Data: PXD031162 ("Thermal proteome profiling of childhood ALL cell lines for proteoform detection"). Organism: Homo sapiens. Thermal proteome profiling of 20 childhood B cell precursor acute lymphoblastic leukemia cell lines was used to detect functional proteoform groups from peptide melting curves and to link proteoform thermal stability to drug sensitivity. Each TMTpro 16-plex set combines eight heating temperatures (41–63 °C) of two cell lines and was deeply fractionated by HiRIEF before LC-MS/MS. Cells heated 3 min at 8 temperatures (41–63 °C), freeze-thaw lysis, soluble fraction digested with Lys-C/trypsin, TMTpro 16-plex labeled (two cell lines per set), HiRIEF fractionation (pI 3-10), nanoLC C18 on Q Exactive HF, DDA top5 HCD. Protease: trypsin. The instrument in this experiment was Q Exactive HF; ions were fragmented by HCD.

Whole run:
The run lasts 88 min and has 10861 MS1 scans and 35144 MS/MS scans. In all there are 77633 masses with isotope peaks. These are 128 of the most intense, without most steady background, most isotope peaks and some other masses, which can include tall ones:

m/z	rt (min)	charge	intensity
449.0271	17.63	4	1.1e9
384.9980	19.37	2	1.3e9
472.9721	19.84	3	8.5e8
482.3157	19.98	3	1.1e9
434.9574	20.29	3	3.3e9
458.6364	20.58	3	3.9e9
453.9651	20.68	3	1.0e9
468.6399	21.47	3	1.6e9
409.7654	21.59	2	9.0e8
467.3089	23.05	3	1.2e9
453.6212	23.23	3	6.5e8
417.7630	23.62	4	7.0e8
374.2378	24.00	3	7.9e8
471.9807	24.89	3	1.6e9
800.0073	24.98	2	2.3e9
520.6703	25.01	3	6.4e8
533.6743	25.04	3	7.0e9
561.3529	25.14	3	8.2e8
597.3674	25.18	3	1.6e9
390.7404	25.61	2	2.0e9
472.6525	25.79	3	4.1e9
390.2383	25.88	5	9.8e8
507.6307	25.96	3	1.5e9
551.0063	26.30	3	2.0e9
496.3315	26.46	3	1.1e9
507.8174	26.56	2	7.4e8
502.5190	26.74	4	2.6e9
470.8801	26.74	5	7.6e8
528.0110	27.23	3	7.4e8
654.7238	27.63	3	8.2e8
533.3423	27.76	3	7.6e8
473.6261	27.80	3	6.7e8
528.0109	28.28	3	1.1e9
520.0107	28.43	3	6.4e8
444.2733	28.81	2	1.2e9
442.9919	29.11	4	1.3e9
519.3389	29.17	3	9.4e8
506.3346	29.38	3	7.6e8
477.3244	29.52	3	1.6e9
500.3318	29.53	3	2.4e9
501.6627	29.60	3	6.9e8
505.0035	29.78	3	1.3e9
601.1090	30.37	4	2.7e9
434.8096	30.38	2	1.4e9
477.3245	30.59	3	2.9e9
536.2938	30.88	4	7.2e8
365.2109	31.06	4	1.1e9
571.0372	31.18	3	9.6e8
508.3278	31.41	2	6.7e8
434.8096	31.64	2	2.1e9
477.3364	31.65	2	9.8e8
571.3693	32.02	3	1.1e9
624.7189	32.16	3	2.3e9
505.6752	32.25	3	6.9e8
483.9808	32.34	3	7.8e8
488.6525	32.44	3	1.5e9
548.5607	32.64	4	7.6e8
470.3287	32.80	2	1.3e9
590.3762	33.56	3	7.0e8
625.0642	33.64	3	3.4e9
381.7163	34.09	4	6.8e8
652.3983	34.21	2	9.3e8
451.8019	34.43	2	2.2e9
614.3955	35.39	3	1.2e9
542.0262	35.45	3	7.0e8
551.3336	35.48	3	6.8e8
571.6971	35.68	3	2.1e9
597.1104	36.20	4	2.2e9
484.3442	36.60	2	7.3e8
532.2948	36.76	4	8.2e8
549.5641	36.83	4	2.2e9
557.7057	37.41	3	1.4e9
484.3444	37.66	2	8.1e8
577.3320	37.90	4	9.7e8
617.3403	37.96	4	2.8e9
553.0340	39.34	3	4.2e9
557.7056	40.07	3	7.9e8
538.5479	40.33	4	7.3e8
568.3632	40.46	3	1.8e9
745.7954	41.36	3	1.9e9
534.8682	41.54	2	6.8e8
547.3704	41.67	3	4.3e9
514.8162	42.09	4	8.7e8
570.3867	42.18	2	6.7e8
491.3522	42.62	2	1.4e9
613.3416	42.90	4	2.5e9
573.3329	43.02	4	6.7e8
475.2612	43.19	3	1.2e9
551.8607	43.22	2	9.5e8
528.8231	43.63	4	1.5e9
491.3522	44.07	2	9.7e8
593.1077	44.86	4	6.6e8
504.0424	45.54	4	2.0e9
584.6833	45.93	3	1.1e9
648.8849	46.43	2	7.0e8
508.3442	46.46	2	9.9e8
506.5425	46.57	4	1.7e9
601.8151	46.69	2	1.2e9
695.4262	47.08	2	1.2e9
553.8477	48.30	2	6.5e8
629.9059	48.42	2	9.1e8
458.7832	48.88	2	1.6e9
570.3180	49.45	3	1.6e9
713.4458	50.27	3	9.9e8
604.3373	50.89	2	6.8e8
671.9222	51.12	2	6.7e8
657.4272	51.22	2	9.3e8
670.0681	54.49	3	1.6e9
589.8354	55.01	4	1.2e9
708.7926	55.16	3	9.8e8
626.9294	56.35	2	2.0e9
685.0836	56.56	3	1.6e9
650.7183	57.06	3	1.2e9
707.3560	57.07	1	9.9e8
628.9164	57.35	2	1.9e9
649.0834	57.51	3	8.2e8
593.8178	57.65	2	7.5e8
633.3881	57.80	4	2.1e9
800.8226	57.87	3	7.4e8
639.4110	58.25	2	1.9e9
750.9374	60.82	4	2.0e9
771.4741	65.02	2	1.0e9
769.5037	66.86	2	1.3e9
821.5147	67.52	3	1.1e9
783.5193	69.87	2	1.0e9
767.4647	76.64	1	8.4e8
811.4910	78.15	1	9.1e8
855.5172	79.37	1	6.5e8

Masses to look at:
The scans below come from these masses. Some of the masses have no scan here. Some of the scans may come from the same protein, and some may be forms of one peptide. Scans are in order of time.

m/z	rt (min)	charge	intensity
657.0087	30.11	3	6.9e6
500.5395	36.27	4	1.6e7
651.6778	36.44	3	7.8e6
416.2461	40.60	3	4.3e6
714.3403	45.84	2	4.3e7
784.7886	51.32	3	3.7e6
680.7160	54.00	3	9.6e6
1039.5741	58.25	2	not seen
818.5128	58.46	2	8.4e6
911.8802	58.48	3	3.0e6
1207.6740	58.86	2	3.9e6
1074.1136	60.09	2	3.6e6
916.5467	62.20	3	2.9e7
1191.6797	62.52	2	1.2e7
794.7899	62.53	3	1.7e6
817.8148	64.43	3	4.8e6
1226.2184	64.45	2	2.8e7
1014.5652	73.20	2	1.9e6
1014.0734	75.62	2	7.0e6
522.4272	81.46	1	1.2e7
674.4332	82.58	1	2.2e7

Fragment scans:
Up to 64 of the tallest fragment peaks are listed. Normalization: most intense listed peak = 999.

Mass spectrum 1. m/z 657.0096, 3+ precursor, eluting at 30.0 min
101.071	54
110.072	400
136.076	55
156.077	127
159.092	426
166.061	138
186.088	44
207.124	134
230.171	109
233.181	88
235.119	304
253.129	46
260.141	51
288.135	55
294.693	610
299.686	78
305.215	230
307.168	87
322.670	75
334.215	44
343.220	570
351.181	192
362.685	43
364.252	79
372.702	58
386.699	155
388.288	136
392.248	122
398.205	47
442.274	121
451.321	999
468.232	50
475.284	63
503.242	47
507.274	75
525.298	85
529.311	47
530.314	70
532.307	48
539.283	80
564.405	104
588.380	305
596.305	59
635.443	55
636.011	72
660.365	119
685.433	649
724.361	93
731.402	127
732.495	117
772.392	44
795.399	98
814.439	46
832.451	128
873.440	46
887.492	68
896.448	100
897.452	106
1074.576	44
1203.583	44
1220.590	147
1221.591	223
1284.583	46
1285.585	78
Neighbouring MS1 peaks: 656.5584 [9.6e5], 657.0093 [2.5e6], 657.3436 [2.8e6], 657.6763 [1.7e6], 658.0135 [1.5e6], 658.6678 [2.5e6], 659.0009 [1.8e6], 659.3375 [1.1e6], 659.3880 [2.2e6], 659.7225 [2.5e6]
Explained peaks: y1 +K[TMTpro] at 451.321, y2 +H at 588.380, y2++ at 294.693, y3 +P at 685.433, y3++ at 343.220, y5 +SD at 887.492, b1 +[TMTpro]-S at 392.248, b2 +M[Oxidation] at 539.283, b3 +G at 596.305, b4 +Q at 724.361, b5 +A at 795.399, b6 +T at 896.448, b9 +WSD at 1284.583, b2-CH4SO at 475.284, b3-CH4SO at 532.307, b4-CH4SO at 660.365, b5-CH4SO at 731.402, b6-CH4SO at 832.451, b9-CH4SO at 1220.590, a1 at 364.252, internal GQ at 186.088, internal PH-CO at 207.124, internal PH at 235.119, internal TW-CO at 260.141, internal TW at 288.135, imm(Q) at 101.071, imm(H) at 110.072, imm(W) at 159.092, intact tag at 305.215, b6 isotope at 897.452
Best hit: [TMTpro]-SM[Oxidation]GQATWSDPHK[TMTpro] (firm, 99%)

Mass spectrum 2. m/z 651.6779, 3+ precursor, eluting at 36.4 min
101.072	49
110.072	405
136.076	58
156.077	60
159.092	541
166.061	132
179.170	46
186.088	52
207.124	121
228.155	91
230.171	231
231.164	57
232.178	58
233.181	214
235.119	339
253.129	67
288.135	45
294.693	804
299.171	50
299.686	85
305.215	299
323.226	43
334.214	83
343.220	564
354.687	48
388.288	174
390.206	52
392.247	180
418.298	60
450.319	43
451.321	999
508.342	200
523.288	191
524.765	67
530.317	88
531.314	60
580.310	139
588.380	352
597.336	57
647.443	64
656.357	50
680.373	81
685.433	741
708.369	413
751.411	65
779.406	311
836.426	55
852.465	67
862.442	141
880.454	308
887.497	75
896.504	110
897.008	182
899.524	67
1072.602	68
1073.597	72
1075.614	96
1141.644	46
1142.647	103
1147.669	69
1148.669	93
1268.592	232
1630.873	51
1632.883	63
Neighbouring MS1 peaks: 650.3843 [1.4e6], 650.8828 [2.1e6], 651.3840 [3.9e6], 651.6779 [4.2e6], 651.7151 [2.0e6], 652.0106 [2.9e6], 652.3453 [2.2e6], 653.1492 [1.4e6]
Against scan 1, the neutral mass is about 16.00 Da lighter. Shared peaks include scan 1's b1, y1, y2, y2++, y3, y3++ and y5. Shifted by that mass: scan 1's b2 to 523.288, b3 to 580.310, b4 to 708.369, b5 to 779.406, b6 to 880.454.
Explained peaks: y1 +K[TMTpro] at 451.321, y2 +H at 588.380, y2++ at 294.693, y3 +P at 685.433, y3++ at 343.220, y5 +SD at 887.497, b1 +[TMTpro]-S at 392.247, b2 +M at 523.288, b3 +G at 580.310, b4 +Q at 708.369, b5 +A at 779.406, b6 +T at 880.454, b9 +WSD at 1268.592, b6-H2O at 862.442, a4 at 680.373, a5 at 751.411, internal GQ at 186.088, internal PH-CO at 207.124, internal PH at 235.119, internal TW at 288.135, imm(Q) at 101.072, imm(H) at 110.072, imm(W) at 159.092, intact tag at 305.215
Best hit: [TMTpro]-SMGQATWSDPHK[TMTpro] (firm, 99%)

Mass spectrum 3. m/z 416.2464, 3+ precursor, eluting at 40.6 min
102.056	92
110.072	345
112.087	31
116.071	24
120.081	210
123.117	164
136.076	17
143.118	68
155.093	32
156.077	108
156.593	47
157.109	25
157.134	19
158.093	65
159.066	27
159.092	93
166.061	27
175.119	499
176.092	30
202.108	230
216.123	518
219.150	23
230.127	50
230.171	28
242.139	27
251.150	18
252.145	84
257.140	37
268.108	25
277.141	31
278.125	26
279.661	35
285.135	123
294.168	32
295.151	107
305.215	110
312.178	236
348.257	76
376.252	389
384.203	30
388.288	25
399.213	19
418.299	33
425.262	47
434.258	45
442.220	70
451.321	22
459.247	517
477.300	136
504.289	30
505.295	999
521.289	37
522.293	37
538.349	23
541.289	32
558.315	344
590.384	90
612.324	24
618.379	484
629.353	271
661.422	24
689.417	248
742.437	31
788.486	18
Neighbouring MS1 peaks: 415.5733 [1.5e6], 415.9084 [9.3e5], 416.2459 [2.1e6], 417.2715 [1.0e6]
Explained peaks: y1 +R at 175.119, y2 +H at 312.178, y2++ at 156.593, y3 +F at 459.247, y3++ at 230.127, y4 +V at 558.315, y4++ at 279.661, y5 +A at 629.353, y6 +L at 742.437, b1 +[TMTpro]-A at 376.252, b2 +E at 505.295, b3 +L at 618.379, b4 +A at 689.417, b5 +V at 788.486, y1-H2O at 157.109, y1-NH3 at 158.093, y2-H2O at 294.168, y2-NH3 at 295.151, y3-NH3 at 442.220, y4-NH3 at 541.289, y5-NH3 at 612.324, a1 at 348.257, a2 at 477.300, a3 at 590.384, a4 at 661.422, internal FH-CO at 257.140, internal FH at 285.135, internal VFH at 384.203, imm(E) at 102.056, imm(H) at 110.072, imm(R-NH3) at 112.087, imm(F) at 120.081, intact tag at 305.215
Best hit: [TMTpro]-AELAVFHR (firm, 99%)

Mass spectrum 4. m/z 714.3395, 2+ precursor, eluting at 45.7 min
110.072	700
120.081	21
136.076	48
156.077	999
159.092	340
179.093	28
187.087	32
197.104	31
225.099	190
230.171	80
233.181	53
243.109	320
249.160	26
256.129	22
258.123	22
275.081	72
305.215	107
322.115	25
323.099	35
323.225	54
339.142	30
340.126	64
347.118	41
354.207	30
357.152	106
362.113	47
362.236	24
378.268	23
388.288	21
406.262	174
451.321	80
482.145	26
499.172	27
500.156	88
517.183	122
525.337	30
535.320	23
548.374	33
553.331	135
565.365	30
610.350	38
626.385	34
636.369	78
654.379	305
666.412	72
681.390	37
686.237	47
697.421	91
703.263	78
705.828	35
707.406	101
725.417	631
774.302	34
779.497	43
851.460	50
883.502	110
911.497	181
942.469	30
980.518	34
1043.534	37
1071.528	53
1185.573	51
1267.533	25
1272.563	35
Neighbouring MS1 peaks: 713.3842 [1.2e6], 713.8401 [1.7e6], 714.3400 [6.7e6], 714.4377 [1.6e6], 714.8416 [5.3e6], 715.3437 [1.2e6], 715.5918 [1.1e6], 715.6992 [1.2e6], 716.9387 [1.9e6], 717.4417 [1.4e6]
Explained peaks: y1 +H at 156.077, y2 +S at 243.109, y3 +N at 357.152, y4 +C[Carbamidomethyl] at 517.183, y5 +W at 703.263, y6 +A at 774.302, b1 +[TMTpro]-T at 406.262, b2 +F at 553.331, b3 +T at 654.379, b4 +A at 725.417, b5 +W at 911.497, b6 +C[Carbamidomethyl] at 1071.528, b7 +N at 1185.573, y2-H2O at 225.099, y3-H2O at 339.142, y3-NH3 at 340.126, y4-H2O at 499.172, y4-NH3 at 500.156, y5-NH3 at 686.237, b2-H2O at 535.320, b3-H2O at 636.369, b4-H2O at 707.406, a1 at 378.268, a2 at 525.337, a3 at 626.385, a4 at 697.421, a5 at 883.502, a6 at 1043.534, p-NH3++ at 705.828, internal AW at 258.123, internal C[Carbamidomethyl]N at 275.081, internal WC[Carbamidomethyl] at 347.118, internal C[Carbamidomethyl]NS at 362.113, imm(H) at 110.072, imm(F) at 120.081, imm(W) at 159.092, intact tag at 305.215
Best hit: [TMTpro]-TFTAWC[Carbamidomethyl]NSH (firm, 99%)

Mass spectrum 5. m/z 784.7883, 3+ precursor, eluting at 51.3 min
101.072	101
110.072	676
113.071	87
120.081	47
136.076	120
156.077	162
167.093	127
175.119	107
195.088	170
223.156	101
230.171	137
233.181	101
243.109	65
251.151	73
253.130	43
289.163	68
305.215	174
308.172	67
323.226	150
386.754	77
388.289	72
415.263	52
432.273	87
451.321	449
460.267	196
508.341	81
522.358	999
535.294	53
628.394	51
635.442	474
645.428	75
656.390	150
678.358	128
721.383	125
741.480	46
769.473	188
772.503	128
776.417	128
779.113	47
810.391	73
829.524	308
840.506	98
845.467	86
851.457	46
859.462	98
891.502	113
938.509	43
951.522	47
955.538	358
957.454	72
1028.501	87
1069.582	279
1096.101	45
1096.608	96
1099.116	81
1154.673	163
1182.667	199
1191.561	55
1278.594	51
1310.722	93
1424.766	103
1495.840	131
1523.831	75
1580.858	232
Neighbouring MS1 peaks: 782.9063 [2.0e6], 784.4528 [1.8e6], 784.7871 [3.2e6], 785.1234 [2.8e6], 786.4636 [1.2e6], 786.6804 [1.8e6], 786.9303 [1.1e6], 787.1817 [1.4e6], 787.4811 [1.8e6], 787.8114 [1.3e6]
Explained peaks: y1 +K[TMTpro] at 451.321, y2 +A at 522.358, y3 +I at 635.442, y4 +H at 772.503, y4++ at 386.754, y5 +G at 829.524, y5++ at 415.263, b4 at 460.267, b6 +PV at 656.390, b7 +I at 769.473, b8 +A at 840.506, b9 +D at 955.538, b11 +GG at 1069.582, b11++ at 535.294, b12 +I at 1182.667, b13 +Q at 1310.722, b14 +N at 1424.766, b15 +V at 1523.831, b16 +G at 1580.858, b17++ +H at 859.462, b19++ +IA at 951.522, b9-NH3 at 938.509, a4 at 432.273, a6 at 628.394, a7 at 741.480, a12 at 1154.673, a15 at 1495.840, p-NH3+++ at 779.113, internal GH-CO at 167.093, internal GH at 195.088, internal HI-CO at 223.156, internal QN at 243.109, internal HI at 251.151, internal GHI at 308.172, imm(Q) at 101.072, imm(H) at 110.072, imm(F) at 120.081, intact tag at 305.215
Best hit: RFGVPVIADGGIQNVGHIAK[TMTpro] (firm, 99%)

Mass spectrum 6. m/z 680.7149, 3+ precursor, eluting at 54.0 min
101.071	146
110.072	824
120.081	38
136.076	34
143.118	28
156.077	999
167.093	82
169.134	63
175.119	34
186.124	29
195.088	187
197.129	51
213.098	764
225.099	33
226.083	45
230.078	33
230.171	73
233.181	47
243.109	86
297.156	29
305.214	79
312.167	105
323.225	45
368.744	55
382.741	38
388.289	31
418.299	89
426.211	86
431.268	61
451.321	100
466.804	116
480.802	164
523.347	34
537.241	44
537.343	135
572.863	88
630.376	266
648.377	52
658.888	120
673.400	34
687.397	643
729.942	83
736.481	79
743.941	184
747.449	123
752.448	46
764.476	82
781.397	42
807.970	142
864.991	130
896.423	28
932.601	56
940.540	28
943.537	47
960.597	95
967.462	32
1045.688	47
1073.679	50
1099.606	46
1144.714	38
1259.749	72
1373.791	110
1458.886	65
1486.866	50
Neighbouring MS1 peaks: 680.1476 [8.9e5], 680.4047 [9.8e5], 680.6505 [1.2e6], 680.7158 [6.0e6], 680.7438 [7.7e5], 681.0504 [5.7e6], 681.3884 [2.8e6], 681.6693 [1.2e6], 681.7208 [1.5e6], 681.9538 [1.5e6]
Explained peaks: y1 +H at 156.077, y2 +G at 213.098, y3 +V at 312.167, y4 +N at 426.211, y8 at 781.397, y9 +D at 896.423, y10 +A at 967.462, b4 at 764.476, b4++ at 382.741, b5++ +P at 431.268, b6 +V at 960.597, b6++ at 480.802, b7 +I at 1073.679, b7++ at 537.343, b8 +A at 1144.714, b8++ at 572.863, b9 +D at 1259.749, b9++ at 630.376, b10++ +G at 658.888, b11 +G at 1373.791, b11++ at 687.397, b12 +I at 1486.866, b12++ at 743.941, b13++ +Q at 807.970, b14++ +N at 864.991, y2-H2O at 195.088, y5-NH3 at 537.241, b3-NH3 at 648.377, b4-NH3 at 747.449, a4 at 736.481, a6 at 932.601, a7 at 1045.688, a12 at 1458.886, internal VP-CO at 169.134, internal VP at 197.129, internal DGG at 230.078, internal QN at 243.109, imm(Q) at 101.071, imm(H) at 110.072, imm(F) at 120.081, intact tag at 305.214
Best hit: [TMTpro]-RFGVPVIADGGIQNVGH (firm, 99%)

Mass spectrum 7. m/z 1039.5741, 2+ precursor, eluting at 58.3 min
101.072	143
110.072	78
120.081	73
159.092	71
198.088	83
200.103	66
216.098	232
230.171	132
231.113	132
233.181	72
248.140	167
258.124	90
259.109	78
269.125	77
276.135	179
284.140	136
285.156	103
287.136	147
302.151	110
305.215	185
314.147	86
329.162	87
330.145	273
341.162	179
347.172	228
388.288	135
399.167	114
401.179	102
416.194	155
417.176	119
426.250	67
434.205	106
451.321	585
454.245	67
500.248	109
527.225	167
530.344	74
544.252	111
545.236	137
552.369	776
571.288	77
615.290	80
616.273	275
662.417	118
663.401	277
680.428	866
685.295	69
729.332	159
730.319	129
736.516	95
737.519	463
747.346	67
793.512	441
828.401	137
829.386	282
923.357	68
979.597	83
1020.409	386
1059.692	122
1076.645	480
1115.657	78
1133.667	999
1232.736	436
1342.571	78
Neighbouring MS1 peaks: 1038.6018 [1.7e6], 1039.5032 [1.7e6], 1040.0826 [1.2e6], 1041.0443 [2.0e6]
Explained peaks: y1 +K[TMTpro] at 451.321, y2 +T at 552.369, y3 +Q at 680.428, y4 +I at 793.512, y5 +W at 979.597, y6 +P at 1076.645, y7 +G at 1133.667, y8 +V at 1232.736, b2 +QF at 276.135, b3 +A at 347.172, b4 +S at 434.205, b7 +QAN at 747.346, y3-H2O at 662.417, y3-NH3 at 663.401, y7-H2O at 1115.657, b2-H2O at 258.124, b2-NH3 at 259.109, b3-H2O at 329.162, b3-NH3 at 330.145, b4-H2O at 416.194, b4-NH3 at 417.176, b5-H2O at 544.252, b5-NH3 at 545.236, b6-H2O at 615.290, b6-NH3 at 616.273, b7-H2O at 729.332, b7-NH3 at 730.319, b8-H2O at 828.401, b8-NH3 at 829.386, a1 at 101.072, a2 at 248.140, internal SQ-H2O at 198.088, internal QA at 200.103, internal SQ at 216.098, internal ASQ-H2O at 269.125, internal PW at 284.140, internal ANV at 285.156, internal ASQ at 287.136, internal QAN at 314.147, internal GPW at 341.162, internal SQAN at 401.179, internal GPWI at 454.245, imm(F) at 120.081, imm(W) at 159.092, intact tag at 305.215
Best hit: QFASQANVVGPWIQTK[TMTpro] (firm, 99%)

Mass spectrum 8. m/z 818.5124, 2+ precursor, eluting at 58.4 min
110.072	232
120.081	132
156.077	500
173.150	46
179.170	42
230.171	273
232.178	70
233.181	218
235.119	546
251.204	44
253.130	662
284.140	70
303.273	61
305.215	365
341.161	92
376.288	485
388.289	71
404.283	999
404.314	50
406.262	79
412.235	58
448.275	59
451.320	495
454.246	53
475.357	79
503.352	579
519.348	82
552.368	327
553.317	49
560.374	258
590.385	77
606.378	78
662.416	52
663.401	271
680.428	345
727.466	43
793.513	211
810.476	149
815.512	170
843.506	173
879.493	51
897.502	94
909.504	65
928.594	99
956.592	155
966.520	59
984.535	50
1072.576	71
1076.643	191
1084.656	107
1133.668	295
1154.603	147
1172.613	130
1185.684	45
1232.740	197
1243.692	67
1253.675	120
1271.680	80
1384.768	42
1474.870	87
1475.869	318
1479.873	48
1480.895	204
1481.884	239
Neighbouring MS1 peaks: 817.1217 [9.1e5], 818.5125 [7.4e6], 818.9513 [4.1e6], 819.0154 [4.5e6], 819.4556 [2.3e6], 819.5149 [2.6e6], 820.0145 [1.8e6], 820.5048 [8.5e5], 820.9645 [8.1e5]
Compared with scan 7, the neutral mass is about 442.12 Da lighter. Recurring here: scan 7's y1, y2, y3, y4, y6, y7 and y8.
Explained peaks: y1 +K[TMTpro] at 451.320, y2 +T at 552.368, y3 +Q at 680.428, y4 +I at 793.513, y6 +PW at 1076.643, y7 +G at 1133.668, y8 +V at 1232.740, b1 +[TMTpro]-V at 404.283, b2 +V at 503.352, b3 +G at 560.374, b5 +PW at 843.506, b6 +I at 956.592, b7 +Q at 1084.656, y3-H2O at 662.416, y3-NH3 at 663.401, a1 at 376.288, a2 at 475.357, a5 at 815.512, a6 at 928.594, internal PW at 284.140, internal GPW at 341.161, internal GPWI at 454.246, intact tag at 305.215
Best hit: [TMTpro]-VVGPWIQTK[TMTpro] (firm, 99%)

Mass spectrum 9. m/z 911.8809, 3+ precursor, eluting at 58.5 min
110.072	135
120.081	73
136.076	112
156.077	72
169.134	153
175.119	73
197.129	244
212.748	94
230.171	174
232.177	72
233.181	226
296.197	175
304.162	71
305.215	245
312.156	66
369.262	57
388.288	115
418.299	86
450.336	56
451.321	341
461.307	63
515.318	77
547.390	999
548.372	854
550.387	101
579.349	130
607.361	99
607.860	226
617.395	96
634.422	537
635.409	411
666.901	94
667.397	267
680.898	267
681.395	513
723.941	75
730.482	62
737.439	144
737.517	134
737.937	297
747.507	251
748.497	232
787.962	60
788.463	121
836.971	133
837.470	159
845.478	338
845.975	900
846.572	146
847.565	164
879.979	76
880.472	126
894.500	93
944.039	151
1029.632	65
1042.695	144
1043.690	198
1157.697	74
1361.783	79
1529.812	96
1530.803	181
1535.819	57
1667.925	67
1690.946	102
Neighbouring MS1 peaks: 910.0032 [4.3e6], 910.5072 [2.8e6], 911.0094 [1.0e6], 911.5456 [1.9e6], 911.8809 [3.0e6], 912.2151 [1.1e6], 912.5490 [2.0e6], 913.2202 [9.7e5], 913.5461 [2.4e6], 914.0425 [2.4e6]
Explained peaks: y1 +K[TMTpro] at 451.321, y2 +P at 548.372, y3 +S at 635.409, y4 +L at 748.497, y5 +V at 847.565, y7 +PV at 1043.690, b1 +[TMTpro]-K[TMTpro] at 737.517, b1++ at 369.262, b3 +YE at 1029.632, b3++ at 515.318, b4 +Q at 1157.697, b4++ at 579.349, b5++ +G at 607.860, b6 +F at 1361.783, b6++ at 681.395, b7++ +I at 737.937, b8++ +T at 788.463, b9 +D at 1690.946, b9++ at 845.975, b10++ +P at 894.500, b11++ +V at 944.039, y3-H2O at 617.395, y4-H2O at 730.482, b9-H2O++ at 836.971, b9-NH3++ at 837.470, internal PV-CO at 169.134, internal PV at 197.129, internal PVV at 296.197, internal DPV at 312.156, imm(F) at 120.081, imm(Y) at 136.076, intact tag at 305.215
Best hit: [TMTpro]-K[TMTpro]YEQGFITDPVVLSPK[TMTpro] (good, 90%)

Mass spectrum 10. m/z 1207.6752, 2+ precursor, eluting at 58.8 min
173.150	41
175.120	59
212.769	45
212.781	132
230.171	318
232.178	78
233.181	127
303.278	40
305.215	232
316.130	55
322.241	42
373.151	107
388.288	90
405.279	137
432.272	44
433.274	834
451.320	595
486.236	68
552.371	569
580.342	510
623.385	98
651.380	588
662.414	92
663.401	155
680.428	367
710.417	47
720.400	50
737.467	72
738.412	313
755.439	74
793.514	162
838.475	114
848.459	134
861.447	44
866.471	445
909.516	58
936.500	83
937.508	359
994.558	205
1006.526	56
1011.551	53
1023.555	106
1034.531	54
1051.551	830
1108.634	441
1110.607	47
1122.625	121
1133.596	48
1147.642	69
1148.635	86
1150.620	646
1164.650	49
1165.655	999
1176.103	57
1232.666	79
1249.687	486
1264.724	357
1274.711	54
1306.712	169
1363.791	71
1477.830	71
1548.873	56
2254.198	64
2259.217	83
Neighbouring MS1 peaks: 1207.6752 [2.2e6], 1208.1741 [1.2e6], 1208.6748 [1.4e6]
Relative to scan 7, this peptide measures about 336.20 Da heavier. Shared peaks include scan 7's y1, y2, y3 and y4.
Explained peaks: y1 +K[TMTpro] at 451.320, y2 +T at 552.371, y3 +Q at 680.428, y4 +I at 793.514, y6 +PW[Dioxidation] at 1108.634, y7 +G at 1165.655, y8 +V at 1264.724, y9 +V at 1363.791, y10 +N at 1477.830, y11 +A at 1548.873, b1 +[TMTpro]-Q at 433.274, b2 +F at 580.342, b3 +A at 651.380, b4 +S at 738.412, b5 +Q at 866.471, b6 +A at 937.508, b7 +N at 1051.551, b8 +V at 1150.620, b9 +V at 1249.687, b10 +G at 1306.712, y3-H2O at 662.414, y3-NH3 at 663.401, y5-NH3 at 994.558, y7-H2O at 1147.642, y7-NH3 at 1148.635, b4-H2O at 720.400, b5-H2O at 848.459, b7-NH3 at 1034.531, b8-NH3 at 1133.596, b9-NH3 at 1232.666, a1 at 405.279, a3 at 623.385, a4 at 710.417, a5 at 838.475, a6 at 909.516, a7 at 1023.555, a8 at 1122.625, internal PW[Dioxidation] at 316.130, internal GPW[Dioxidation] at 373.151, internal GPW[Dioxidation]I at 486.236, intact tag at 305.215
Best hit: [TMTpro]-QFASQANVVGPW[Dioxidation]IQTK[TMTpro] (good, 90%)

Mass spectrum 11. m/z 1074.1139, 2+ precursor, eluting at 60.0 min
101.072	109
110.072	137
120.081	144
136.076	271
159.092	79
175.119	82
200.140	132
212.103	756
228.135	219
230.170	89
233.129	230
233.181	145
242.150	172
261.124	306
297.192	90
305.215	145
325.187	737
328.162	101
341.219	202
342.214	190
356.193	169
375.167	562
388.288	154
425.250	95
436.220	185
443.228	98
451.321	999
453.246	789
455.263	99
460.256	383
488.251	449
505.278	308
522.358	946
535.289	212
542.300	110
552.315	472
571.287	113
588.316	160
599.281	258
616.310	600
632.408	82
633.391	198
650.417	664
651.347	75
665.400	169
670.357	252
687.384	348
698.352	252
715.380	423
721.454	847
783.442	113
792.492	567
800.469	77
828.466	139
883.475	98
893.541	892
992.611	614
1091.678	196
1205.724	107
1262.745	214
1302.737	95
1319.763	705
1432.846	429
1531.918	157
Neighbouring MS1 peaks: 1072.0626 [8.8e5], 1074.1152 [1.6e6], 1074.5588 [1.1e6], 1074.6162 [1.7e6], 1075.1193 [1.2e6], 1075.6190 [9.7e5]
Explained peaks: y1 +K[TMTpro] at 451.321, y2 +A at 522.358, y3 +Q at 650.417, y4 +A at 721.454, y5 +A at 792.492, y6 +T at 893.541, y7 +V at 992.611, y8 +V at 1091.678, y9 +N at 1205.724, y10 +G at 1262.745, y11 +G at 1319.763, y12 +I at 1432.846, y13 +V at 1531.918, b2 +YP at 261.124, b3 +N at 375.167, b4 +L at 488.251, b5 +Q at 616.310, b6 +V at 715.380, b7 +I at 828.466, y3-H2O at 632.408, y3-NH3 at 633.391, y11-NH3 at 1302.737, b5-NH3 at 599.281, b6-NH3 at 698.352, a2 at 233.129, a4 at 460.256, a5 at 588.316, a6 at 687.384, a7 at 800.469, internal NL-CO at 200.140, internal PN at 212.103, internal NL at 228.135, internal LQ at 242.150, internal PNL at 325.187, internal GGNV at 328.162, internal LQV at 341.219, internal NLQ at 356.193, internal PNLQ at 453.246, internal NLQV at 455.263, internal PNLQV at 552.315, internal PNLQVI at 665.400, imm(Q) at 101.072, imm(Y) at 136.076, intact tag at 305.215
Best hit: YPNLQVIGGNVVTAAQAK[TMTpro] (firm, 99%)

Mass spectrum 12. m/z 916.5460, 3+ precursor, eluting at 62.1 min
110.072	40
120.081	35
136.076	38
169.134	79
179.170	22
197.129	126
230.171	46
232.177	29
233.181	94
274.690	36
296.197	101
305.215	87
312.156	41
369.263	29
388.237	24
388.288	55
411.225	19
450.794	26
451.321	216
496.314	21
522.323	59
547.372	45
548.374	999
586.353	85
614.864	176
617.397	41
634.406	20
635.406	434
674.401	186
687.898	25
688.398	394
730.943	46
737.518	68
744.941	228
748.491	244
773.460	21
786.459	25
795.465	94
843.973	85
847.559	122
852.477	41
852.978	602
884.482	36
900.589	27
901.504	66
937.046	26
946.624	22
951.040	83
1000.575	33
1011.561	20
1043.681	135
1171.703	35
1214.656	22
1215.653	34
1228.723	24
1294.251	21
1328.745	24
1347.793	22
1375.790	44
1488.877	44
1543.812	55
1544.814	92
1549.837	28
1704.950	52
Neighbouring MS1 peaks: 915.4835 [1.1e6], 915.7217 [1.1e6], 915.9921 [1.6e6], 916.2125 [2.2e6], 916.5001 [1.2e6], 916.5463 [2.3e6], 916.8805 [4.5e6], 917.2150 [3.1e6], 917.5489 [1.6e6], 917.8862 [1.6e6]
Against scan 9, the neutral mass is about 14.00 Da heavier. Recurring here: scan 9's b1, b1++, y1, y2, y3, y4, y5 and y7. Moved by the same mass, divided by the ion's charge: that scan's b3++ to 522.323, b4 to 1171.703, b4++ to 586.353, b5++ to 614.864, b6 to 1375.790.
Explained peaks: y1 +K[TMTpro] at 451.321, y2 +P at 548.374, y2++ at 274.690, y3 +S at 635.406, y4 +L at 748.491, y5 +V at 847.559, y6 +V at 946.624, y7 +P at 1043.681, b1 +[TMTpro]-K[TMTpro] at 737.518, b1++ at 369.263, b2 +Y at 900.589, b2++ at 450.794, b3++ +E[Methyl] at 522.323, b4 +Q at 1171.703, b4++ at 586.353, b5 +G at 1228.723, b5++ at 614.864, b6 +F at 1375.790, b6++ at 688.398, b7 +I at 1488.877, b7++ at 744.941, b8++ +T at 795.465, b9 +D at 1704.950, b9++ at 852.978, b10++ +P at 901.504, b11++ +V at 951.040, b12++ +V at 1000.575, y3-H2O at 617.397, b8-H2O++ at 786.459, b9-H2O++ at 843.973, a6 at 1347.793, internal PV-CO at 169.134, internal PV at 197.129, internal PVV at 296.197, internal DPV at 312.156, internal DPVV at 411.225, internal PVVLS at 496.314, imm(F) at 120.081, imm(Y) at 136.076, intact tag at 305.215
Best hit: [TMTpro]-K[TMTpro]YE[Methyl]QGFITDPVVLSPK[TMTpro] (good, 90%)

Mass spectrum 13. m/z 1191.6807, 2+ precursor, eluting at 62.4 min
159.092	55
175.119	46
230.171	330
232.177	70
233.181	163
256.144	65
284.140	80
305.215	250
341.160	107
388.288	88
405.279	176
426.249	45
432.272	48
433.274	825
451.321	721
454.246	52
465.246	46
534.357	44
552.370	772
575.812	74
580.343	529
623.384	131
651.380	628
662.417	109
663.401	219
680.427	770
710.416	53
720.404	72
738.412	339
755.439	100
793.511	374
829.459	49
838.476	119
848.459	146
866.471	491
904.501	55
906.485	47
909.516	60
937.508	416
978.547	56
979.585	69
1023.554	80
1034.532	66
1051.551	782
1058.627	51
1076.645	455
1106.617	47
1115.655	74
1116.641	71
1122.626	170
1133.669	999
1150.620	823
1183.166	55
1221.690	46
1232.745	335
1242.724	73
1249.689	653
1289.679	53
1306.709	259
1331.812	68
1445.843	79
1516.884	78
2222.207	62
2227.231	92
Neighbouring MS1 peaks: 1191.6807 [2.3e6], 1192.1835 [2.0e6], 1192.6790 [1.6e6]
Against scan 7, the neutral mass is about 304.21 Da heavier. Shared peaks include that scan's y1, y2, y3, y4, y5, y6, y7 and y8. Shifted by that mass: that scan's b2 to 580.343, b3 to 651.380, b4 to 738.412, b7 to 1051.551.
Explained peaks: y1 +K[TMTpro] at 451.321, y2 +T at 552.370, y3 +Q at 680.427, y4 +I at 793.511, y5 +W at 979.585, y6 +P at 1076.645, y7 +G at 1133.669, y8 +V at 1232.745, y9 +V at 1331.812, y10 +N at 1445.843, y11 +A at 1516.884, b1 +[TMTpro]-Q at 433.274, b2 +F at 580.343, b3 +A at 651.380, b4 +S at 738.412, b5 +Q at 866.471, b6 +A at 937.508, b7 +N at 1051.551, b8 +V at 1150.620, b9 +V at 1249.689, b10 +G at 1306.709, y2-H2O at 534.357, y3-H2O at 662.417, y3-NH3 at 663.401, y6-H2O at 1058.627, y7-H2O at 1115.655, y7-NH3 at 1116.641, b4-H2O at 720.404, b5-H2O at 848.459, b7-NH3 at 1034.532, b10-NH3 at 1289.679, a1 at 405.279, a3 at 623.384, a4 at 710.416, a5 at 838.476, a6 at 909.516, a7 at 1023.554, a8 at 1122.626, a9 at 1221.690, p-NH3++ at 1183.166, internal PW-CO at 256.144, internal PW at 284.140, internal GPW at 341.160, internal GPWI at 454.246, imm(W) at 159.092, intact tag at 305.215
Best hit: [TMTpro]-QFASQANVVGPWIQTK[TMTpro] (firm, 99%)

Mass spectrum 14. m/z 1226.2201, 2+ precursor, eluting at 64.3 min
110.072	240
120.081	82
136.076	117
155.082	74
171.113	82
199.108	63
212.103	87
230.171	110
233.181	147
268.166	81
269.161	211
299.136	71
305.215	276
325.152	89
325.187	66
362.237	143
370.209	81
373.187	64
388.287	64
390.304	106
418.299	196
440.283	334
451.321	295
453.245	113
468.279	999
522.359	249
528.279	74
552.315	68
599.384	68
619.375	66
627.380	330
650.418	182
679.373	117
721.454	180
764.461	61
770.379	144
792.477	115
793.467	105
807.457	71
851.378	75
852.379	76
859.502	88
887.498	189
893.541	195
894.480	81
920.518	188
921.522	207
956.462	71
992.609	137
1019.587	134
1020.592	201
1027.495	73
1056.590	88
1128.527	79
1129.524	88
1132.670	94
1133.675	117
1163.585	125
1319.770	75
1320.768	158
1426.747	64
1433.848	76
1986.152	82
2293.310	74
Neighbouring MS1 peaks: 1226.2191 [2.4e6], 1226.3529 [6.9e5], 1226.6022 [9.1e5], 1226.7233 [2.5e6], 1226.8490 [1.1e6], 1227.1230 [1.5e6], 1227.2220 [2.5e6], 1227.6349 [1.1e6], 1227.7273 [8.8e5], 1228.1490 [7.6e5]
Relative to scan 11, the neutral mass is about 304.21 Da heavier. The peaks in common include that scan's y1, y2, y3, y4, y6, y7 and y11. Moved by the same mass: that scan's b3 to 679.373, b5 to 920.518, b6 to 1019.587, b7 to 1132.670.
Explained peaks: y1 +K[TMTpro] at 451.321, y2 +A at 522.359, y3 +Q at 650.418, y4 +A at 721.454, y6 +TA at 893.541, y7 +V at 992.609, y11 at 1319.770, b1 +[TMTpro]-Y at 468.279, b3 +PN at 679.373, b5 +LQ at 920.518, b6 +V at 1019.587, b7 +I at 1132.670, a1 at 440.283, internal PNL at 325.187, internal GNVV at 370.209, internal PNLQ at 453.245, internal PNLQV at 552.315, imm(Y) at 136.076, intact tag at 305.215, b5 isotope at 921.522, b7 isotope at 1133.675
Best hit: [TMTpro]-YPNLQVIGGNVVTAAQAK[TMTpro] (firm, 99%)

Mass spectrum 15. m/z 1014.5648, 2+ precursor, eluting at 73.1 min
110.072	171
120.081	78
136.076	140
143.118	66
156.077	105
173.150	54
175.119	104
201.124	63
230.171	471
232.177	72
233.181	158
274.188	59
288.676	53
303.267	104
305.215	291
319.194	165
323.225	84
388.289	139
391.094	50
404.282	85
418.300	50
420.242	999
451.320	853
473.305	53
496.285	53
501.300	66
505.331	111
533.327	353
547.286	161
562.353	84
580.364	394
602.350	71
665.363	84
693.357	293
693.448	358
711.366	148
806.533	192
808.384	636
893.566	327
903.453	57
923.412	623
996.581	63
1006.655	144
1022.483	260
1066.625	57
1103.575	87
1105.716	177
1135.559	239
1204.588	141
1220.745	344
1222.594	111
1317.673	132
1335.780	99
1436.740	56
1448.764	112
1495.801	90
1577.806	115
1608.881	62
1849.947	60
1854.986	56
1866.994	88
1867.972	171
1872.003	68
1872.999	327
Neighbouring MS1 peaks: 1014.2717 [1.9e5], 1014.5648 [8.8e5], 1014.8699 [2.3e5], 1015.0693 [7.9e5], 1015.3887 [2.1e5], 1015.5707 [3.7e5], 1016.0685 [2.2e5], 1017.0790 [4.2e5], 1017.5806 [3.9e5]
Explained peaks: y1 +K[TMTpro] at 451.320, y2 +E at 580.364, y3 +L at 693.448, y4 +L at 806.533, y5 +S at 893.566, y6 +L at 1006.655, y7 +V at 1105.716, y8 +D at 1220.745, y9 +N[Deamidated] at 1335.780, y10 +C[Carbamidomethyl] at 1495.801, y11 +I at 1608.881, b1 +[TMTpro]-D at 420.242, b2 +I at 533.327, b3 +C[Carbamidomethyl] at 693.357, b4 +N[Deamidated] at 808.384, b5 +D at 923.412, b6 +V at 1022.483, b7 +L at 1135.559, b8 +S at 1222.594, b10 +LL at 1448.764, b11 +E at 1577.806, y2-H2O at 562.353, b8-H2O at 1204.588, b9-H2O at 1317.673, a2 at 505.331, a3 at 665.363, internal LS at 201.124, internal C[Carbamidomethyl]N[Deamidated]D at 391.094, intact tag at 305.215
Best hit: [TMTpro]-DIC[Carbamidomethyl]N[Deamidated]DVLSLLEK[TMTpro] (firm, 99%)

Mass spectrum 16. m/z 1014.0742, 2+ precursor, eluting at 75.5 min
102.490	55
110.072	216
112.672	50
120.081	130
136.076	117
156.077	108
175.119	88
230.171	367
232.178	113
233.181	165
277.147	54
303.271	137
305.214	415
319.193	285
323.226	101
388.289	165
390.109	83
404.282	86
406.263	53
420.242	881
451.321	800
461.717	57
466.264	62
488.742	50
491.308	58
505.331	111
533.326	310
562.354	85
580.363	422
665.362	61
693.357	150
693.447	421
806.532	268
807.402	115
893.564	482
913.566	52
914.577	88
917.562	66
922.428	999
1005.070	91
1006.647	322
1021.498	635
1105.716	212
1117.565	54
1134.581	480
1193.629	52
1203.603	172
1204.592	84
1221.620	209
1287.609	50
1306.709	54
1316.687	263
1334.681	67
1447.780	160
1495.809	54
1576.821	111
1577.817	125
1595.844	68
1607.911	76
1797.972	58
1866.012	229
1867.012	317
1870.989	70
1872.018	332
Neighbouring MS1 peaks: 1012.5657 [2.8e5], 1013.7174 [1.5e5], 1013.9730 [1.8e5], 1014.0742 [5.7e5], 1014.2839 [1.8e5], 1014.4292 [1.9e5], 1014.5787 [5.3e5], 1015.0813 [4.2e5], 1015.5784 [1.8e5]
Against scan 15, this peptide measures about 0.98 Da lighter. The peaks in common include that scan's b3, y1, y2, y3, y4, y5, y6 and y7. Shifted by that mass: scan 15's b4 to 807.402, b5 to 922.428, b6 to 1021.498, b7 to 1134.581, b8 to 1221.620.
Explained peaks: y1 +K[TMTpro] at 451.321, y2 +E at 580.363, y3 +L at 693.447, y4 +L at 806.532, y5 +S at 893.564, y6 +L at 1006.647, y7 +V at 1105.716, y11 at 1607.911, b1 +[TMTpro]-D at 420.242, b2 +I at 533.326, b3 +C[Carbamidomethyl] at 693.357, b4 +N at 807.402, b5 +D at 922.428, b6 +V at 1021.498, b7 +L at 1134.581, b8 +S at 1221.620, b10 +LL at 1447.780, b11 +E at 1576.821, y2-H2O at 562.354, b8-H2O at 1203.603, b8-NH3 at 1204.592, b9-H2O at 1316.687, a2 at 505.331, a3 at 665.362, p-H2O++ at 1005.070, internal C[Carbamidomethyl]ND at 390.109, intact tag at 305.214, b11 isotope at 1577.817
Best hit: [TMTpro]-DIC[Carbamidomethyl]NDVLSLLEK[TMTpro] (firm, 99%)

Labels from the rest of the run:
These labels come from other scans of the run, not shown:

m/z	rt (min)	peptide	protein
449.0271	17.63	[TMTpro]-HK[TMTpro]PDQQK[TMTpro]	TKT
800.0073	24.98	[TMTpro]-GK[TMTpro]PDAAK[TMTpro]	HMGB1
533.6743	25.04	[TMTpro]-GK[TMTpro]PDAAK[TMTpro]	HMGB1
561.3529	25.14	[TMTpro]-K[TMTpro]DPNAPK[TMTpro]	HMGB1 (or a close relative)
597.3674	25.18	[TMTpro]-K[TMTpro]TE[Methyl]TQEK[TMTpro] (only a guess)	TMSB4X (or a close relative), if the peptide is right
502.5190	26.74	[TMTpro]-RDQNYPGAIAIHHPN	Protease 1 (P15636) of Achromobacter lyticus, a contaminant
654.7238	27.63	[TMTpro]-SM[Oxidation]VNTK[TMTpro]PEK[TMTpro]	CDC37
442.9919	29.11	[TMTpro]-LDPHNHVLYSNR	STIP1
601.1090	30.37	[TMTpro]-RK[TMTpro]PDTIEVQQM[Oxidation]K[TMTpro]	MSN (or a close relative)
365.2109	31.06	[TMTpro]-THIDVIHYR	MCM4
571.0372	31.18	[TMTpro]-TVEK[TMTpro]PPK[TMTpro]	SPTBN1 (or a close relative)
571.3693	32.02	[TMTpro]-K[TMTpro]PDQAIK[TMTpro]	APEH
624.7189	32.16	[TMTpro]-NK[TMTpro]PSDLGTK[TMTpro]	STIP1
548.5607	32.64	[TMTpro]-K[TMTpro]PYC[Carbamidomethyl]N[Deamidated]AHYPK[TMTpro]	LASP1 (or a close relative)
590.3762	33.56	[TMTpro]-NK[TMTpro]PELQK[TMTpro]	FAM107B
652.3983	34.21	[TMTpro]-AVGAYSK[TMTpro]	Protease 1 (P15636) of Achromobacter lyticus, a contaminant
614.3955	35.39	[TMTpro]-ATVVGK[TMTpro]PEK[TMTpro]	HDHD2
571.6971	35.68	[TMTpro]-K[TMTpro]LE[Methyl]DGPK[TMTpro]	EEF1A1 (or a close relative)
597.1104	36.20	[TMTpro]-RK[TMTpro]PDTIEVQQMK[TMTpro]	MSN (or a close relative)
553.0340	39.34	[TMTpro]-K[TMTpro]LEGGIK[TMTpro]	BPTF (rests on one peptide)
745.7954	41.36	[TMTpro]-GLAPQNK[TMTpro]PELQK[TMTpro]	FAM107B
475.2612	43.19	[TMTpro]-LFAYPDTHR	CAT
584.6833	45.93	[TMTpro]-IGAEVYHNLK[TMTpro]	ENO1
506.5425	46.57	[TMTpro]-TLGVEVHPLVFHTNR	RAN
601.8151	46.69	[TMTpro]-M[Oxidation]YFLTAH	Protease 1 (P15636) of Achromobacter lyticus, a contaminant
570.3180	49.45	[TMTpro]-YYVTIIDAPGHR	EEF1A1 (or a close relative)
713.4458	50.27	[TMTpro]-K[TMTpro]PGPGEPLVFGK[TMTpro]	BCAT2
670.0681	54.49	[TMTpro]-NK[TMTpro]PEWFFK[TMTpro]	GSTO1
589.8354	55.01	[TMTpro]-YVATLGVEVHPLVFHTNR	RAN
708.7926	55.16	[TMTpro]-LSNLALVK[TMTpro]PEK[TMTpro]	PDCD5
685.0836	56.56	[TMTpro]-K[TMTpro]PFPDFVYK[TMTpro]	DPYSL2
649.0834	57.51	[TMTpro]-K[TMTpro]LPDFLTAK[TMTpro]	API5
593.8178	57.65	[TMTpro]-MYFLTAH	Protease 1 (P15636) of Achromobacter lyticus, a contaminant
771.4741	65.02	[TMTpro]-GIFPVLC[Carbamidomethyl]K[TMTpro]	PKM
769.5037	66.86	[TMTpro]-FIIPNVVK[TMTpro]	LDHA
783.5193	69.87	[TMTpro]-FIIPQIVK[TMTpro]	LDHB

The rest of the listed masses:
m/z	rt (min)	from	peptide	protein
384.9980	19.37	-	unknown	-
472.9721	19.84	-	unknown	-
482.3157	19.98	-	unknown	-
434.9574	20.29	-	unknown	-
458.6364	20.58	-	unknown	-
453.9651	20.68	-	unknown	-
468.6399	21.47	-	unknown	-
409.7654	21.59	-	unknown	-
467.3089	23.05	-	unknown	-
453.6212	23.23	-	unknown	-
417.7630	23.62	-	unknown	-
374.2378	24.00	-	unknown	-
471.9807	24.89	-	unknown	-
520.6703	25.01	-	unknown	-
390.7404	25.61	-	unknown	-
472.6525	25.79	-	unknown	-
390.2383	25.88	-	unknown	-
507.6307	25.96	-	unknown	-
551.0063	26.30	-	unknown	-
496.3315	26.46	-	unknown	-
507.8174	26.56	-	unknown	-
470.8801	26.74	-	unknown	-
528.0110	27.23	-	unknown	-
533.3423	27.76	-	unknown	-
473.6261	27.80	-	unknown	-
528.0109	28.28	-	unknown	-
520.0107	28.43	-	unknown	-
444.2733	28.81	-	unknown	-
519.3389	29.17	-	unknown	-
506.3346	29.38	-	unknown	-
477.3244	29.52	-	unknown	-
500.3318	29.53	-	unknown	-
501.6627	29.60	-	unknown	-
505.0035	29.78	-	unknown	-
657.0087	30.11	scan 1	[TMTpro]-SM[Oxidation]GQATWSDPHK[TMTpro]	DCXR
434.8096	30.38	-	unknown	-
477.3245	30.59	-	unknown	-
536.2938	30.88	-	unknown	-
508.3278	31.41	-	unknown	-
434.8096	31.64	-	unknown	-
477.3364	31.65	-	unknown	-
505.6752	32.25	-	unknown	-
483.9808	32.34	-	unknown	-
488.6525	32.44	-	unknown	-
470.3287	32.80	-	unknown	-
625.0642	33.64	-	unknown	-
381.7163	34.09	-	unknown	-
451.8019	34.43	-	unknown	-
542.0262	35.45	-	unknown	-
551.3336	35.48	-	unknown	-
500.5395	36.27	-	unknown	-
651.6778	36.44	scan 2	[TMTpro]-SMGQATWSDPHK[TMTpro]	DCXR
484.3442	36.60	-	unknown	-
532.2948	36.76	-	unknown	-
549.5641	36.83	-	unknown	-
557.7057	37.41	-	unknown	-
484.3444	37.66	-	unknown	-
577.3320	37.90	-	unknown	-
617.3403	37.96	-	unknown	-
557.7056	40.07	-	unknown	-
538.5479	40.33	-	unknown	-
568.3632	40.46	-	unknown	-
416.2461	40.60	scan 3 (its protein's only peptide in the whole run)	[TMTpro]-AELAVFHR	MAN2C1 (rests on one peptide)
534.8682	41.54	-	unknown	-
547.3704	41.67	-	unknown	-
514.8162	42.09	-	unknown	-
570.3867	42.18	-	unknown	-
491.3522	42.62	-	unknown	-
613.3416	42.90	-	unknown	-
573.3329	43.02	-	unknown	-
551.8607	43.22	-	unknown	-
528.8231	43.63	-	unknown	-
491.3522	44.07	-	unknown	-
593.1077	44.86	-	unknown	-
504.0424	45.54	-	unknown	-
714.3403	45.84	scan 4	[TMTpro]-TFTAWC[Carbamidomethyl]NSH	ACTN4 (or a close relative)
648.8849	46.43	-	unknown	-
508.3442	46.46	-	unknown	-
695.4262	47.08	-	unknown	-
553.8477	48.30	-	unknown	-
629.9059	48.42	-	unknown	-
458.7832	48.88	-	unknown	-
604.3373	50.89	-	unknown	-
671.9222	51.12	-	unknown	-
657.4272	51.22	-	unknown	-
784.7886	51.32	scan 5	RFGVPVIADGGIQNVGHIAK[TMTpro]	IMPDH2
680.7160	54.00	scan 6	[TMTpro]-RFGVPVIADGGIQNVGH	IMPDH2
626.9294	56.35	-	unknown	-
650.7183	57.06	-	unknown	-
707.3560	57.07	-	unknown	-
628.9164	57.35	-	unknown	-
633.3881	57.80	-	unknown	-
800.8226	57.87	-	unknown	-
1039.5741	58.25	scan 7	QFASQANVVGPWIQTK[TMTpro]	ACTN4
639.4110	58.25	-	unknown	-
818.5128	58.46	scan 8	[TMTpro]-VVGPWIQTK[TMTpro]	ACTN4
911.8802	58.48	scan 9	[TMTpro]-K[TMTpro]YEQGFITDPVVLSPK[TMTpro]	IMPDH2
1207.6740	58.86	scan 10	[TMTpro]-QFASQANVVGPW[Dioxidation]IQTK[TMTpro]	ACTN4
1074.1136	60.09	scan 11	YPNLQVIGGNVVTAAQAK[TMTpro]	IMPDH2
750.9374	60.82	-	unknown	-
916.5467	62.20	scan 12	[TMTpro]-K[TMTpro]YE[Methyl]QGFITDPVVLSPK[TMTpro]	IMPDH2
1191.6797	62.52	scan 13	[TMTpro]-QFASQANVVGPWIQTK[TMTpro]	ACTN4
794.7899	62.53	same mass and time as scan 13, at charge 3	[TMTpro]-QFASQANVVGPWIQTK[TMTpro]	ACTN4
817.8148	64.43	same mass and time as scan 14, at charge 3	[TMTpro]-YPNLQVIGGNVVTAAQAK[TMTpro]	IMPDH2
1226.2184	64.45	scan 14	[TMTpro]-YPNLQVIGGNVVTAAQAK[TMTpro]	IMPDH2
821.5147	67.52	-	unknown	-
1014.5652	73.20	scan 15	[TMTpro]-DIC[Carbamidomethyl]N[Deamidated]DVLSLLEK[TMTpro]	YWHAZ
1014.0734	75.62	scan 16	[TMTpro]-DIC[Carbamidomethyl]NDVLSLLEK[TMTpro]	YWHAZ
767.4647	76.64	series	probably an ethoxylated polymer, in a series with steps of C2H4O	-
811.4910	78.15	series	probably an ethoxylated polymer, in a series with steps of C2H4O	-
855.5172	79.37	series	probably an ethoxylated polymer, in a series with steps of C2H4O	-
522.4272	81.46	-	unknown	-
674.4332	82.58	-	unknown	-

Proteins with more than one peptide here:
- Scans 4, 7, 8, 10 and 13: 3 peptides of Alpha-actinin-4 (ACTN4, O43707). These scans cover residues 55-63 and 653-668 of its 911 residues. 1 of the peptides could also come from a close relative.
- Scans 5, 6, 9, 11, 12 and 14: 4 peptides of Inosine-5'-monophosphate dehydrogenase 2 (IMPDH2, P12268). These scans cover residues 109-124, 294-311 and 356-375 of its 514 residues.